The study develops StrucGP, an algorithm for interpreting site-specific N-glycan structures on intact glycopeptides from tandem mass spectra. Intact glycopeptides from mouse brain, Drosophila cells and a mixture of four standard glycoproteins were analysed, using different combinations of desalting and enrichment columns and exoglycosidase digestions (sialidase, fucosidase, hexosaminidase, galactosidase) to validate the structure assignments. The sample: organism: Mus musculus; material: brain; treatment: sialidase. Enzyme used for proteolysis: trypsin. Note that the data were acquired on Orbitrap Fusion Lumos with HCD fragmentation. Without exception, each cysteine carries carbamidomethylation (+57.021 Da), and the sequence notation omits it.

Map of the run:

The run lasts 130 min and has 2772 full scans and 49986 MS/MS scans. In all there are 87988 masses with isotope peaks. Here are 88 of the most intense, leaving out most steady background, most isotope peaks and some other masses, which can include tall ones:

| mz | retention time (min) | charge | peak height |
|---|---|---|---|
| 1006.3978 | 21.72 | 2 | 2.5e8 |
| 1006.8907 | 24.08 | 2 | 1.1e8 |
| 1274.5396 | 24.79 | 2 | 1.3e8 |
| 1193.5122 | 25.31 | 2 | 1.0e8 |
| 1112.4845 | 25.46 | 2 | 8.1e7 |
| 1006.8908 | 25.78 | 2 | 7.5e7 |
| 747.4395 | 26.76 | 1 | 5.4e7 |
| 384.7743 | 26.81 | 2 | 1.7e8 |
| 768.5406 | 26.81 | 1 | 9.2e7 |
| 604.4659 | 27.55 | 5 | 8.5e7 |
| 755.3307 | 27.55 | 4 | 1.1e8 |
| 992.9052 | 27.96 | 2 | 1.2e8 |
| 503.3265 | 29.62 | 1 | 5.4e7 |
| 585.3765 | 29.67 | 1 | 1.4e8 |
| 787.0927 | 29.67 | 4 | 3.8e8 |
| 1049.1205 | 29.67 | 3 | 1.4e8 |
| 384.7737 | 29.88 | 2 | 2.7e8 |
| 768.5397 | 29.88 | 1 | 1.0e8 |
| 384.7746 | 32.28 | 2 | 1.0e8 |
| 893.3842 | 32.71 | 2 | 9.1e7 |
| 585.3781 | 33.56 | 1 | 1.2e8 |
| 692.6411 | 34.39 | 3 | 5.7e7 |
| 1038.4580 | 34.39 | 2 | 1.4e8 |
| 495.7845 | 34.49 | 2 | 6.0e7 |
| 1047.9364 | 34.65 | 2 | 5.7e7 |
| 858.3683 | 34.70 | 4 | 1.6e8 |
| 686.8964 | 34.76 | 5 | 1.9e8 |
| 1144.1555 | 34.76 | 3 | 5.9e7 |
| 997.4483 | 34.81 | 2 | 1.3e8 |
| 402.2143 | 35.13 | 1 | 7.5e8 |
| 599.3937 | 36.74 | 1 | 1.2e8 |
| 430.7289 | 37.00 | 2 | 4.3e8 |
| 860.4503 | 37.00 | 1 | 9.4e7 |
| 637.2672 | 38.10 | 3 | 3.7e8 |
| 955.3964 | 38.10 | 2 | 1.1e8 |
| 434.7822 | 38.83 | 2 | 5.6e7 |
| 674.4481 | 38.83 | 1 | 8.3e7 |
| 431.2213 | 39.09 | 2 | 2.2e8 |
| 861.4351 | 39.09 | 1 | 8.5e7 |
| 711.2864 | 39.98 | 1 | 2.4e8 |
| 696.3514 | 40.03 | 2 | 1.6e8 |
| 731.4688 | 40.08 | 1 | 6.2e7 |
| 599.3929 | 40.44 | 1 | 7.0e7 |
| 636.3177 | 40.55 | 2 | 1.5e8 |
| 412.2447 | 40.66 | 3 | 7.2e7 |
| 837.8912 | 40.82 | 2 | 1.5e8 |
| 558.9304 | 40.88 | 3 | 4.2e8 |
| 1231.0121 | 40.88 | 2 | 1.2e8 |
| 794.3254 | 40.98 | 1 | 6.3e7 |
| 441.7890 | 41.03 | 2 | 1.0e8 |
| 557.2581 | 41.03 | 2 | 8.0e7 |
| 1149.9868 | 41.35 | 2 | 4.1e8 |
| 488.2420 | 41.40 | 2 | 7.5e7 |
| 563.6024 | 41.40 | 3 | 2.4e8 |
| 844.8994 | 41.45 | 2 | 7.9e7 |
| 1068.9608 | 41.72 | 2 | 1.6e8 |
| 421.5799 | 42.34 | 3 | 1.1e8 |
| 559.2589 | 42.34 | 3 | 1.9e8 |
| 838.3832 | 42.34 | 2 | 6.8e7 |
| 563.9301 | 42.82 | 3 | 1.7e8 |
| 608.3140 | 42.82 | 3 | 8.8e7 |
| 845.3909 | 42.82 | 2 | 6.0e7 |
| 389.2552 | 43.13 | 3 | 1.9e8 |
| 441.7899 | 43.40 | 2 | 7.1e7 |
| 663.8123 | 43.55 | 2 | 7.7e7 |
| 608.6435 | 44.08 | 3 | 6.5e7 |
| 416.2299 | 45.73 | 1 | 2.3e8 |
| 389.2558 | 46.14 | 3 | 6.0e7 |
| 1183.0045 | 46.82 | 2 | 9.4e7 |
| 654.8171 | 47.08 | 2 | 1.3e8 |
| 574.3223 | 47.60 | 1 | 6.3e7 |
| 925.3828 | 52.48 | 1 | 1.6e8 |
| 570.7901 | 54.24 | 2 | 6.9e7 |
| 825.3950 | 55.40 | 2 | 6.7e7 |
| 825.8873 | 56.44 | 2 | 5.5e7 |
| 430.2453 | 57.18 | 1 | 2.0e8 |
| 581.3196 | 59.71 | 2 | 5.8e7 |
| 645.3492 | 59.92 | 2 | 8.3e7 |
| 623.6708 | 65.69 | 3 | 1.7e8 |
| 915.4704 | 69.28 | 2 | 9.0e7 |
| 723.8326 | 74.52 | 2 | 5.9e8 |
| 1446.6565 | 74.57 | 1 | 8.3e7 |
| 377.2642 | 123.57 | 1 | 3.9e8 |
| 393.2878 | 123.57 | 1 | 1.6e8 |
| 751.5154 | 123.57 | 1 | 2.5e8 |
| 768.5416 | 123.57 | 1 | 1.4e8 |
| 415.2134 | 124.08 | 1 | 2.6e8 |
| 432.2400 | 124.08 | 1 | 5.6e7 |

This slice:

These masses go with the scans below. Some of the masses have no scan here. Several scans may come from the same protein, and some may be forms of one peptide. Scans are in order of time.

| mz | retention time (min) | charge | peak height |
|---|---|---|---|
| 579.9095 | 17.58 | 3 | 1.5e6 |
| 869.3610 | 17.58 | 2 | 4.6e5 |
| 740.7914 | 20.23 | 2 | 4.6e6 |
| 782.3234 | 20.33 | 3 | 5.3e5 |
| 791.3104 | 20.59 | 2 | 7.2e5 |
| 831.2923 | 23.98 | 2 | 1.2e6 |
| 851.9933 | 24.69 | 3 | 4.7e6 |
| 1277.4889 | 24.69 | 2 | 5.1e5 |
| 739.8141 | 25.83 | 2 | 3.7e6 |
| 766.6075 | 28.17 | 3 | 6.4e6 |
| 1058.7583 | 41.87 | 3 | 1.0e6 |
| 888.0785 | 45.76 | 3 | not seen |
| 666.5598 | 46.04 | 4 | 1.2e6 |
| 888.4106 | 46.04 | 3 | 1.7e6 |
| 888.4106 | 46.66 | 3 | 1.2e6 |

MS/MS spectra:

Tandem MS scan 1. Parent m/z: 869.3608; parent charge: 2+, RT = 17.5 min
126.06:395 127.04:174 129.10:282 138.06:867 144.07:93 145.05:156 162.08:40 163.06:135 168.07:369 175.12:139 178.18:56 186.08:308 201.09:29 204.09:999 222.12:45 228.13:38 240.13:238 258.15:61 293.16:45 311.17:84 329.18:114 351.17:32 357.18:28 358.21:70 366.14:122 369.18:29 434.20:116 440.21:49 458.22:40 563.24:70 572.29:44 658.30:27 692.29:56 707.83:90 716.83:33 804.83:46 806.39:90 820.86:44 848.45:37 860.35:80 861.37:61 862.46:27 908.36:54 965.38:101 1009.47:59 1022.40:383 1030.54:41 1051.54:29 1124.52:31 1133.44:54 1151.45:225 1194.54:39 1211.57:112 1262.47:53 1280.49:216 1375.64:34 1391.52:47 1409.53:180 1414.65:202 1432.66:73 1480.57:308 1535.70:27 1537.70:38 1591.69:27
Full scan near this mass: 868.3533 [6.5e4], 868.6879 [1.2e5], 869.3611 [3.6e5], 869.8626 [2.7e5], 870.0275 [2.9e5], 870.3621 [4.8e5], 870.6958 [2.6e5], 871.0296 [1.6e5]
Peak labels:
* 175.12 = y1
* 240.13 = b2-H2O
* 258.15 = b2
* 311.17 = b3-H2O
* 329.18 = b3
* 434.20 = y4
* 440.21 = b4-H2O
* 458.22 = b4
* 563.24 = y5
* 692.29 = y6
* 804.83 = y15++
* 860.35 = precursor-H2O++
* 908.36 = y8
* 965.38 = y9
* 1022.40 = y10
* 1133.44 = y11-H2O
* 1151.45 = y11
* 1262.47 = y12-H2O
* 1280.49 = y12
* 1391.52 = y13-H2O
* 1409.53 = y13
* 1480.57 = y14
Best hit: EKAEEEGGSEEEGSDR
ID confidence: 0.99
Protein: Neurofilament medium polypeptide (Nefm, P08553)

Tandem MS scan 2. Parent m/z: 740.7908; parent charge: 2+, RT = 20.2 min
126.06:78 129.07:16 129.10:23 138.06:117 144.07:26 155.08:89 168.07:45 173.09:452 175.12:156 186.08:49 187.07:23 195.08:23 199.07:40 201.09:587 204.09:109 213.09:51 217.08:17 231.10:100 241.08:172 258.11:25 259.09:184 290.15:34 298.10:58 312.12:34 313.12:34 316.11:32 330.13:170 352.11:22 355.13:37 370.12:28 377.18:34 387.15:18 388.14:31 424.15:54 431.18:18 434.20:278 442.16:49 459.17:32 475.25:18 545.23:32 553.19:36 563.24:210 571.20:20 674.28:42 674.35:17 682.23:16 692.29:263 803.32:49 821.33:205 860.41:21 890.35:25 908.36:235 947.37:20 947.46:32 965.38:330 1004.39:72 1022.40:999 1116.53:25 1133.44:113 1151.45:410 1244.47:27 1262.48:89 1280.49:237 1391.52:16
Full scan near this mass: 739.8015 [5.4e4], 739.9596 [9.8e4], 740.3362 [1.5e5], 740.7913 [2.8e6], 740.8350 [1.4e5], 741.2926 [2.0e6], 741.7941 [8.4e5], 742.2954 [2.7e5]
Relative to scan 1, the neutral mass is about 257.14 Da lighter. The peaks in common include that scan's y4, y5, y6, y8, y9, y10, y11 and y12. Shifted by that mass: scan 1's b4 to 201.09 (b2 here).
Peak labels:
* 173.09 = a2
* 175.12 = y1
* 187.07 = int(EG)
* 199.07 = int(SE-H2O)
* 201.09 = b2
* 217.08 = int(SE)
* 231.10 = int(EE-CO)
* 241.08 = int(EE-H2O)
* 259.09 = int(EE)
* 290.15 = y2
* 298.10 = int(EEG-H2O)
* 312.12 = b3-H2O
* 316.11 = int(EEG)
* 330.13 = b3
* 370.12 = int(EEE-H2O)
* 377.18 = y3
* 388.14 = int(EEE)
* 431.18 = a4
* 434.20 = y4
* 459.17 = b4
* 545.23 = y5-H2O
* 563.24 = y5
* 674.28 = y6-H2O
* 692.29 = y6
* 803.32 = y7-H2O
* 821.33 = y7
* 890.35 = y8-H2O
* 908.36 = y8
* 947.37 = y9-H2O
* 965.38 = y9
* 1004.39 = y10-H2O
* 1022.40 = y10
* 1133.44 = y11-H2O
* 1151.45 = y11
* 1262.48 = y12-H2O
* 1280.49 = y12
* 1391.52 = y13-H2O
Best hit: AEEEGGSEEEGSDR
ID confidence: 0.99
Protein: Neurofilament medium polypeptide (Nefm, P08553)

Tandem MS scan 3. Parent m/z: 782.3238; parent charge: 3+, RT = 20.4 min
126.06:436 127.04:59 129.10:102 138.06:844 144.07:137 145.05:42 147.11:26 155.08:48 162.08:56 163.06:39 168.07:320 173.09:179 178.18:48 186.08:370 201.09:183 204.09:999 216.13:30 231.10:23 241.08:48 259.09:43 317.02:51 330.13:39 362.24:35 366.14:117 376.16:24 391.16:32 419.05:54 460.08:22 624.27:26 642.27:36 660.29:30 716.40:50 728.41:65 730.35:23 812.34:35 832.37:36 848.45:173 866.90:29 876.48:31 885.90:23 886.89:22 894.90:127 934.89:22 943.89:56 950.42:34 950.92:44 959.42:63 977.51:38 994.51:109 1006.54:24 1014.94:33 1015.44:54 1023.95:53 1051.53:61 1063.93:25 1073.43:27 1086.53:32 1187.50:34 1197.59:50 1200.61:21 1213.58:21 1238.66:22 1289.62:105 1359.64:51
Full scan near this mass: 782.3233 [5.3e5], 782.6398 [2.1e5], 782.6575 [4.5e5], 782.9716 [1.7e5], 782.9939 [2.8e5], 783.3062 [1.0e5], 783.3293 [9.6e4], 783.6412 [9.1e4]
Peak labels:
* 129.10 = y1-H2O
* 147.11 = y1
* 173.09 = a2
* 201.09 = b2
* 330.13 = b3
* 362.24 = y3
* 716.40 = y6
* 894.90 = y17-H3PO4++
* 934.89 = y17-H2O++
* 943.89 = y17++
* 959.42 = y18-H3PO4++
* 1023.95 = y19-H3PO4++
* 1063.93 = y19-H2O++
* 1200.61 = y11-H3PO4
Best hit: AEEEGGSEEEGSDRS[Phospho]PQESKK
ID confidence: 0.70
Could also be: AEEEGGSEEEGS[Phospho]DRSPQESKK, 0.10
Protein: Neurofilament medium polypeptide (Nefm, P08553), if the peptide is right

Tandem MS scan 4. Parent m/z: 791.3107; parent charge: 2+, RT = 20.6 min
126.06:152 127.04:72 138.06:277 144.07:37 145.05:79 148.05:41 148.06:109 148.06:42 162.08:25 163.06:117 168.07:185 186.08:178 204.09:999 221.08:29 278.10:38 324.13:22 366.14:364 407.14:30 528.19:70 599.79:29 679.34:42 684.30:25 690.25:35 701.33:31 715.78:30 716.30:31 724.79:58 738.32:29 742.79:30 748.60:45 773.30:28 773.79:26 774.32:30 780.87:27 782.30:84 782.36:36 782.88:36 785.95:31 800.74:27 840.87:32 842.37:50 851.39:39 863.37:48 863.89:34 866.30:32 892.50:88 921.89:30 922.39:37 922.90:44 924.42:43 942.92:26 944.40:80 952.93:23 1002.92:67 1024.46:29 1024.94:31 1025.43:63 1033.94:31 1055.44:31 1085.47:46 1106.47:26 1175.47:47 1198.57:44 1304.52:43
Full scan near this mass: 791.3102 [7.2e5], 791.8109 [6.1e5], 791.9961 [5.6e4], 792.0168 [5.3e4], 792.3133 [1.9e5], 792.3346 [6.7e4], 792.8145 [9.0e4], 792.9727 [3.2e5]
Against scan 1, the neutral mass is about 156.10 Da lighter. Moved by the same mass: that scan's y4 to 278.10 (y3 here), y5 to 407.14 (y4 here), y10 to 866.30 (y9 here).
Peak labels:
* 221.08 = y2
* 278.10 = y3
* 407.14 = y4
* 715.78 = b14-H2O++
* 724.79 = b14++
* 782.30 = precursor-H2O++
* 866.30 = y9
* 1175.47 = b11
* 1304.52 = b12
Best hit: EKAEEEGGSEEEGSD
ID confidence: 0.70
Protein: Neurofilament medium polypeptide (Nefm, P08553), if the peptide is right

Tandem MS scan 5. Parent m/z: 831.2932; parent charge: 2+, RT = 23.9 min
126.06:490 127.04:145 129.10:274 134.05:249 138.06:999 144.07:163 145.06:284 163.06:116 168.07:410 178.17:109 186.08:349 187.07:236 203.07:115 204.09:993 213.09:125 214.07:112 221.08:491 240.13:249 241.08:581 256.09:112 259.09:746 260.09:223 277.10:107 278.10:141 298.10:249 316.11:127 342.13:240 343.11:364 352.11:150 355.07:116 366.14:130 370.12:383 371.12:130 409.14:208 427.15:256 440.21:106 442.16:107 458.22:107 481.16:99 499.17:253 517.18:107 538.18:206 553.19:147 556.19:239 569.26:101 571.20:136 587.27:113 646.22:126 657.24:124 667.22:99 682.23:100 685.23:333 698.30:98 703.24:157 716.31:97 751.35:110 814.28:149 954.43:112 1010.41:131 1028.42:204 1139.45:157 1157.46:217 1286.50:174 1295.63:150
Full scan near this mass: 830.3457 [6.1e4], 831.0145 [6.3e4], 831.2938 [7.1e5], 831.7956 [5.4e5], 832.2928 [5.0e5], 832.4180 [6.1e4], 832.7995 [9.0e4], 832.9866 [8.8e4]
Peak labels:
* 134.05 = y1
* 203.07 = y2-H2O
* 221.08 = y2
* 240.13 = b2-H2O
* 260.09 = y3-H2O
* 278.10 = y3
* 440.21 = b4-H2O
* 458.22 = b4
* 569.26 = b5-H2O
* 587.27 = b5
* 698.30 = b6-H2O
* 716.31 = b6
* 1028.42 = b10-H3PO4
* 1157.46 = b11-H3PO4
* 1286.50 = b12-H3PO4
Best hit: EKAEEEGGS[Phospho]EEEGSD
ID confidence: 0.99
Protein: Neurofilament medium polypeptide (Nefm, P08553)

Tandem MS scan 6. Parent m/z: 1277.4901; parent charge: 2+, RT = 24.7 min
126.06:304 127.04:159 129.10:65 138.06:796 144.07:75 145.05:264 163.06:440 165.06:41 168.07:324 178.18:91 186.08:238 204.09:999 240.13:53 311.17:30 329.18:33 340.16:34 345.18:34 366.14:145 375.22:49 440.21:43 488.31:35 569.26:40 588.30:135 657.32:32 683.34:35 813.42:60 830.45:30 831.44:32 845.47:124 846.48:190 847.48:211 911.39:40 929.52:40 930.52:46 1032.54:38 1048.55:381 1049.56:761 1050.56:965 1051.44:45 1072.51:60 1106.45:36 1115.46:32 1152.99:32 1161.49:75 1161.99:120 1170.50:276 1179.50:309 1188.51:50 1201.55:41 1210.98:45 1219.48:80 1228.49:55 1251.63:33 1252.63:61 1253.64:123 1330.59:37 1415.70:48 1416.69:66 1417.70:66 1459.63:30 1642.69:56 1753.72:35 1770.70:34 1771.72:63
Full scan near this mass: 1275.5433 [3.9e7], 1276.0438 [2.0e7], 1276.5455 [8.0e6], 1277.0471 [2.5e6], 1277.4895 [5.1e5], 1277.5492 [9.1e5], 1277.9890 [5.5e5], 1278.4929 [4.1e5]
Peak labels:
* 129.10 = y1-H2O
* 240.13 = b2-H2O
* 311.17 = b3-H2O
* 329.18 = b3
* 345.18 = y3-H2O
* 440.21 = b4-H2O
* 569.26 = b5-H2O
* 588.30 = y5
* 657.32 = y6-H3PO4
* 813.42 = y7-H3PO4
* 911.39 = y7
* 1072.51 = y10-H3PO4
* 1170.50 = y10
* 1201.55 = y11-H3PO4
* 1228.49 = precursor-H3PO4++
* 1330.59 = y12-H3PO4
* 1459.63 = y13-H3PO4
Best hit: EKAEEEGGS[Phospho]EEEGSDRS[Phospho]PQESK
ID confidence: 0.85
Protein: Neurofilament medium polypeptide (Nefm, P08553)

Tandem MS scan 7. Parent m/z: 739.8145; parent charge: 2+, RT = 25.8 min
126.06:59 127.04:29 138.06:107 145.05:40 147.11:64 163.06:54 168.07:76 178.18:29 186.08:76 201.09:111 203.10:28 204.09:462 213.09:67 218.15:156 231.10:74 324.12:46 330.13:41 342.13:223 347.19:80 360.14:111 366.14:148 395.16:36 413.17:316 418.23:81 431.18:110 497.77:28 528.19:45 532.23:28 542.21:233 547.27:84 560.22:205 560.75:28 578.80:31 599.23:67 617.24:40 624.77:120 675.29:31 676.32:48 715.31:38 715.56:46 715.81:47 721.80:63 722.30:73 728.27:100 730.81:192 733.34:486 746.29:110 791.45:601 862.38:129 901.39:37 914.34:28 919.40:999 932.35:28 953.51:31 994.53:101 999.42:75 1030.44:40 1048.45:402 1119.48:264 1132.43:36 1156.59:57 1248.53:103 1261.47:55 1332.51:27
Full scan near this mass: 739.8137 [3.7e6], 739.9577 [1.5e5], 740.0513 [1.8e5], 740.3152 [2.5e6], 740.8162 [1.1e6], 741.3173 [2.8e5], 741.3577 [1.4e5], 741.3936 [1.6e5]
Peak labels:
* 147.11 = y1
* 201.09 = int(EA)
* 203.10 = a2
* 213.09 = b2-H2O
* 218.15 = y2
* 231.10 = b2
* 330.13 = int(EAE)
* 342.13 = b3-H2O
* 347.19 = y3
* 360.14 = b3
* 413.17 = b4-H2O
* 418.23 = y4
* 431.18 = b4
* 532.23 = a5
* 542.21 = b5-H2O
* 547.27 = y5
* 560.22 = b5
* 599.23 = b6-H2O
* 617.24 = b6
* 624.77 = y12++
* 675.29 = y13++
* 676.32 = y6
* 728.27 = b7-H2O
* 730.81 = precursor-H2O++
* 733.34 = y7
* 746.29 = b7
* 862.38 = y8
* 901.39 = y9-H2O
* 914.34 = b9-H2O
* 919.40 = y9
* 932.35 = b9
* 1030.44 = y10-H2O
* 1048.45 = y10
* 1119.48 = y11
* 1132.43 = b11
* 1248.53 = y12
* 1261.47 = b12
* 1332.51 = b13
Best hit: ETEAEGEGEEAEAK
ID confidence: 0.99
Protein: Neurofilament medium polypeptide (Nefm, P08553)

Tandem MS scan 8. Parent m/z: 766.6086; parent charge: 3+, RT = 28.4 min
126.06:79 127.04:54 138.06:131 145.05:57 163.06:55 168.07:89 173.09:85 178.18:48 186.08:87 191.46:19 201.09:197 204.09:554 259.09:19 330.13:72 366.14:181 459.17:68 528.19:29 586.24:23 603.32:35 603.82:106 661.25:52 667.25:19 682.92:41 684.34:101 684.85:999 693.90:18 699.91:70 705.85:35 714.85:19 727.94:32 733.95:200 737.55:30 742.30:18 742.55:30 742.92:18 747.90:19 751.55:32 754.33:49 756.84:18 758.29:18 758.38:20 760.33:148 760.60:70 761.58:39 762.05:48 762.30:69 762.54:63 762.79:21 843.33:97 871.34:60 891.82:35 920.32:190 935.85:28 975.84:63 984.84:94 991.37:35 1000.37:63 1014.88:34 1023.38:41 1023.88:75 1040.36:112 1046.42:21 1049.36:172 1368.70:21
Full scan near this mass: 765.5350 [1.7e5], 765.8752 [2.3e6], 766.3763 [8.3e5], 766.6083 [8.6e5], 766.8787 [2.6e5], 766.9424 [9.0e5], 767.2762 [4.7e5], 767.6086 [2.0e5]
Peak labels:
* 173.09 = a2
* 201.09 = b2
* 330.13 = b3
* 459.17 = b4
* 699.91 = y18+++
* 733.95 = precursor-H3PO4+++
* 760.60 = precursor-H2O+++
* 871.34 = y16-H3PO4++
* 891.82 = y15++
* 920.32 = y16++
* 935.85 = y17-H3PO4++
* 975.84 = y17-H2O++
* 984.84 = y17++
* 1000.37 = y18-H3PO4++
* 1040.36 = y18-H2O++
* 1049.36 = y18++
Best hit: AEEEGGSEEEGSDRS[Phospho]PQ[Deamidated]ES[Phospho]K
ID confidence: 0.45
Protein: Neurofilament medium polypeptide (Nefm, P08553), if the peptide is right

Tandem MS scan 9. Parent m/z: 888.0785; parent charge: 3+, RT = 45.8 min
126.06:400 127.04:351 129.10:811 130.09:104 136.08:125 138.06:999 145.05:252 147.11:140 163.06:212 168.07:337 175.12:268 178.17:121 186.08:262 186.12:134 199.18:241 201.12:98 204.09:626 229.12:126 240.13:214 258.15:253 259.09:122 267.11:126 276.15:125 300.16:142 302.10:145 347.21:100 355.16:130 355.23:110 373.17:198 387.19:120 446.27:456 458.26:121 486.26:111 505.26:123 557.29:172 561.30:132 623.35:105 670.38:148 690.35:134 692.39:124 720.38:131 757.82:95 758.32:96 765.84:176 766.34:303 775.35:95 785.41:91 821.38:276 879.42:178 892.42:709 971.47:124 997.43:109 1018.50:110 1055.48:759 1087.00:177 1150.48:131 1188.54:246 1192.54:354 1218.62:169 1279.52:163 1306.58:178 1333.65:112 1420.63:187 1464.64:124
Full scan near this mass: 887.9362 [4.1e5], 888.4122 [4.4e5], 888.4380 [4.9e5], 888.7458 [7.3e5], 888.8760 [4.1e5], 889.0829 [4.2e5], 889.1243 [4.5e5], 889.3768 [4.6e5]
Peak labels:
* 129.10 = y1-H2O
* 130.09 = y1-NH3
* 147.11 = y1
* 240.13 = b2-H2O
* 258.15 = b2
* 276.15 = y2
* 355.16 = b3-H2O
* 373.17 = b3
* 387.19 = y3-NH3
* 458.26 = a4
* 486.26 = b4
* 505.26 = y4
* 557.29 = b5
* 670.38 = b6
* 1150.48 = y9
* 1279.52 = y10
* 1464.64 = y12
Best hit: KEDIAINGEVEGKEEEEQ[Deamidated]ETQEK
ID confidence: 0.85
Could also be: KEDIAIN[Deamidated]GEVEGKEEEEQETQEK, 0.05
Protein: Neurofilament medium polypeptide (Nefm, P08553)

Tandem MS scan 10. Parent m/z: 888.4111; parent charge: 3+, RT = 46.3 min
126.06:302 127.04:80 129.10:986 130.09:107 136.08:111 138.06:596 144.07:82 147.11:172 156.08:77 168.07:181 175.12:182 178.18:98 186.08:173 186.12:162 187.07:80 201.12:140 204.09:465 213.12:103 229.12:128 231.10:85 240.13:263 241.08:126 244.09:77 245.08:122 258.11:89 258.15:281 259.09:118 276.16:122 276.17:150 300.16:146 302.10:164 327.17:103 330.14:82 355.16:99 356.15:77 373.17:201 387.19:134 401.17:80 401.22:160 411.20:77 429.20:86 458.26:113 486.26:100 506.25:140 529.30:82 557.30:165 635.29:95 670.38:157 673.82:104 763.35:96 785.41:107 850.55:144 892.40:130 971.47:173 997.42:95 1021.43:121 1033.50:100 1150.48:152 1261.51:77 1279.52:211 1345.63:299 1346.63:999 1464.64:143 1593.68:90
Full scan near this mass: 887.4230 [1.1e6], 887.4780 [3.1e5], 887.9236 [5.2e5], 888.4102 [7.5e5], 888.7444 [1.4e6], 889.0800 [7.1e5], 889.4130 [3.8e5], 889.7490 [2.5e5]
Compared with scan 9, the neutral mass is about 1.00 Da heavier. Recurring here: that scan's b4, b5, b6, y1, y2, y9, y10 and y12.
Peak labels:
* 129.10 = y1-H2O
* 130.09 = y1-NH3
* 147.11 = y1
* 240.13 = b2-H2O
* 258.15 = b2
* 276.16 = y2
* 300.16 = int(DIA)
* 302.10 = int(N[Deamidated]GE)
* 355.16 = b3-H2O
* 356.15 = b3-NH3
* 373.17 = b3
* 387.19 = y3-H2O
* 401.17 = int(N[Deamidated]GEV)
* 429.20 = int(EDIA)
* 458.26 = a4
* 486.26 = b4
* 506.25 = y4
* 529.30 = a5
* 557.30 = b5
* 635.29 = y5
* 670.38 = b6
* 763.35 = y6
* 785.41 = b7
* 892.40 = y7
* 971.47 = b9
* 997.42 = y17++
* 1021.43 = y8
* 1150.48 = y9
* 1261.51 = y10-H2O
* 1279.52 = y10
* 1464.64 = y12
* 1593.68 = y13
Best hit: KEDIAIN[Deamidated]GEVEGKEEEEQETQ[Deamidated]EK
ID confidence: 0.99
Protein: Neurofilament medium polypeptide (Nefm, P08553)

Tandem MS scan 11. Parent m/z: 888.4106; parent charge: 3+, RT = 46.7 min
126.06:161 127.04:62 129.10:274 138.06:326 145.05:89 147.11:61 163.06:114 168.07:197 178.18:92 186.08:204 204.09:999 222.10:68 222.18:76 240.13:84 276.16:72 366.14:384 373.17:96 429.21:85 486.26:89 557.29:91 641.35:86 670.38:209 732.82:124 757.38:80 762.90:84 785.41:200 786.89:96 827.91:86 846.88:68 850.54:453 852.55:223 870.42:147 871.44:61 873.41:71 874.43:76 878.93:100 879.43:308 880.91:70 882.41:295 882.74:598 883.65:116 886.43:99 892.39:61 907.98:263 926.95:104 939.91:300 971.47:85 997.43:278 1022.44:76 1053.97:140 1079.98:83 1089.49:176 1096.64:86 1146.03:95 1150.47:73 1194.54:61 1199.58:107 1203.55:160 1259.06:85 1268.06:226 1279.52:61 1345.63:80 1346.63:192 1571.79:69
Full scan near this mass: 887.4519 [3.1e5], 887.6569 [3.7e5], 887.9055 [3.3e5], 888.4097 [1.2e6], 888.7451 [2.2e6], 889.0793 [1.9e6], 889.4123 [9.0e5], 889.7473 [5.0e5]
The same precursor as scan 10 and at about the same time. A modification may sit on another residue here, which would move the fragments between the two sites. Recurring here: that scan's b7, b9, y1, y2, y7, y9, y10 and y17++.
Peak labels:
* 129.10 = y1-H2O
* 147.11 = y1
* 240.13 = b2-H2O
* 276.16 = y2
* 373.17 = b3
* 486.26 = b4
* 557.29 = b5
* 670.38 = b6
* 732.82 = y12++
* 757.38 = b14++
* 785.41 = b7
* 846.88 = y14++
* 882.41 = precursor-H2O+++
* 882.74 = precursor-NH3+++
* 892.39 = y7
* 939.91 = y16++
* 971.47 = b9
* 997.43 = y17++
* 1053.97 = y18++
* 1079.98 = b19++
* 1089.49 = y19++
* 1146.03 = y20++
* 1150.47 = y9
* 1194.54 = b21++
* 1199.58 = b11
* 1203.55 = y21++
* 1259.06 = b22++
* 1268.06 = y22++
* 1279.52 = y10
Best hit: KEDIAIN[Deamidated]GEVEGKEEEEQ[Deamidated]ETQEK
ID confidence: 0.85
Could also be: KEDIAIN[Deamidated]GEVEGKEEEEQETQ[Deamidated]EK, 0.15
Protein: Neurofilament medium polypeptide (Nefm, P08553)

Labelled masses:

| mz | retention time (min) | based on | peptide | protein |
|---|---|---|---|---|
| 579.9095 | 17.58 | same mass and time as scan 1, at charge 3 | EKAEEEGGSEEEGSDR | Nefm |
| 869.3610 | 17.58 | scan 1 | EKAEEEGGSEEEGSDR | Nefm |
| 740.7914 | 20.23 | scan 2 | AEEEGGSEEEGSDR | Nefm |
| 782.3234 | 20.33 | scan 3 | AEEEGGSEEEGSDRS[Phospho]PQESKK (uncertain) | Nefm, if the peptide is right |
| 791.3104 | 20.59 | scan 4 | EKAEEEGGSEEEGSD (uncertain) | Nefm, if the peptide is right |
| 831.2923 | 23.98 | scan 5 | EKAEEEGGS[Phospho]EEEGSD | Nefm |
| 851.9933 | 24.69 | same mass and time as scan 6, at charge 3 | EKAEEEGGS[Phospho]EEEGSDRS[Phospho]PQESK | Nefm |
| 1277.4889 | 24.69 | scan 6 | EKAEEEGGS[Phospho]EEEGSDRS[Phospho]PQESK | Nefm |
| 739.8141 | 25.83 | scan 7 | ETEAEGEGEEAEAK | Nefm |
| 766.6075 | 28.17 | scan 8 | AEEEGGSEEEGSDRS[Phospho]PQ[Deamidated]ES[Phospho]K (only a guess) | Nefm, if the peptide is right |
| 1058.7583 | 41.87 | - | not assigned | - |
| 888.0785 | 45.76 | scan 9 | KEDIAINGEVEGKEEEEQ[Deamidated]ETQEK (site uncertain) | Nefm |
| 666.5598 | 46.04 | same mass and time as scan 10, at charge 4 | KEDIAIN[Deamidated]GEVEGKEEEEQETQ[Deamidated]EK | Nefm |
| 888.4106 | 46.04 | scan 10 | KEDIAIN[Deamidated]GEVEGKEEEEQETQ[Deamidated]EK | Nefm |
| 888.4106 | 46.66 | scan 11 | KEDIAIN[Deamidated]GEVEGKEEEEQ[Deamidated]ETQEK (site uncertain) | Nefm |

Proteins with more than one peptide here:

- Scans 1, 2, 5, 6, 7, 9, 10 and 11: 6 peptides of Neurofilament medium polypeptide (Nefm, P08553). These scans cover residues 564-577 and 707-751 of its 848 residues. Scans 3, 4 and 8 may belong here too.